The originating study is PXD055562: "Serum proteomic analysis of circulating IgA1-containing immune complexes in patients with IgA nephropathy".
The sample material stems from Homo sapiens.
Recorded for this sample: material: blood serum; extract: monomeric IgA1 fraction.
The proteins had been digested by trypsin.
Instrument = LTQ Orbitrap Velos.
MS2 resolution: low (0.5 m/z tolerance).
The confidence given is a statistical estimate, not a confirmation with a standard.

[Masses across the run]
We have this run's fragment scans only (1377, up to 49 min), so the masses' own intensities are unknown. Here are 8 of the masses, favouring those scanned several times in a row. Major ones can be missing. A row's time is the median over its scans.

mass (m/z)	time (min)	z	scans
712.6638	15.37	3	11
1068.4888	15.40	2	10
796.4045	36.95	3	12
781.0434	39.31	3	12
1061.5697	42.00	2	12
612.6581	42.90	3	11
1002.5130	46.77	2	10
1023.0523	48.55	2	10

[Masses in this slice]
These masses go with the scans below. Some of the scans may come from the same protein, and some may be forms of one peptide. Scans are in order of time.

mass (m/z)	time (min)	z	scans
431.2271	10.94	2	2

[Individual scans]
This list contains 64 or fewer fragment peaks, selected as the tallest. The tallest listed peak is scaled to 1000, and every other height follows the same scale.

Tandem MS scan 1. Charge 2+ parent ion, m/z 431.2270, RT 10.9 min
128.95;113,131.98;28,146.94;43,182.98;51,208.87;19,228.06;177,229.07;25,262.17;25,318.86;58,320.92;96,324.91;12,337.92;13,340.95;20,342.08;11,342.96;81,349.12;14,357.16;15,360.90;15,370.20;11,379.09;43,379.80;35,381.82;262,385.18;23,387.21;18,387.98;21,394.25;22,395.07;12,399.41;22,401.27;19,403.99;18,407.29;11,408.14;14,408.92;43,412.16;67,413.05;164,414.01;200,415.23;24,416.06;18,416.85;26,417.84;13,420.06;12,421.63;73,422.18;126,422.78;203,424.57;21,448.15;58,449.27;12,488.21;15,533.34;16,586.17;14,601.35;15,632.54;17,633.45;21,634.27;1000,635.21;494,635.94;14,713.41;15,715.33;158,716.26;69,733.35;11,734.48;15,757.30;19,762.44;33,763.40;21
Leading candidate: QVEMLNK
How sure: very weak, 35%
What each peak is: 128.95: y_1-18 | 146.94: y_1 | 228.06: b_2 | 422.18: p-18^2+ | 634.27: y_5 | 635.21: y_5 isotope | 715.33: b_6

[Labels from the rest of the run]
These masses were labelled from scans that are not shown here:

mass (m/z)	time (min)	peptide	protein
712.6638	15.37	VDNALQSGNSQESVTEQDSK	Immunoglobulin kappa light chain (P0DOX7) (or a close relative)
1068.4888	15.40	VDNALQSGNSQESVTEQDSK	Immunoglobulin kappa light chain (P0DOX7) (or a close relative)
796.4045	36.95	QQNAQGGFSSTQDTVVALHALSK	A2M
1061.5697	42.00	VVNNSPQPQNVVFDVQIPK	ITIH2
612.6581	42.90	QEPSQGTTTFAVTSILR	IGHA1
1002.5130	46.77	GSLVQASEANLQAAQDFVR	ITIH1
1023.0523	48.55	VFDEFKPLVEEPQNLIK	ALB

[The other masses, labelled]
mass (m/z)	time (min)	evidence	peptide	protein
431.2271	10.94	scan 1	QVEMLNK (only a guess)	-
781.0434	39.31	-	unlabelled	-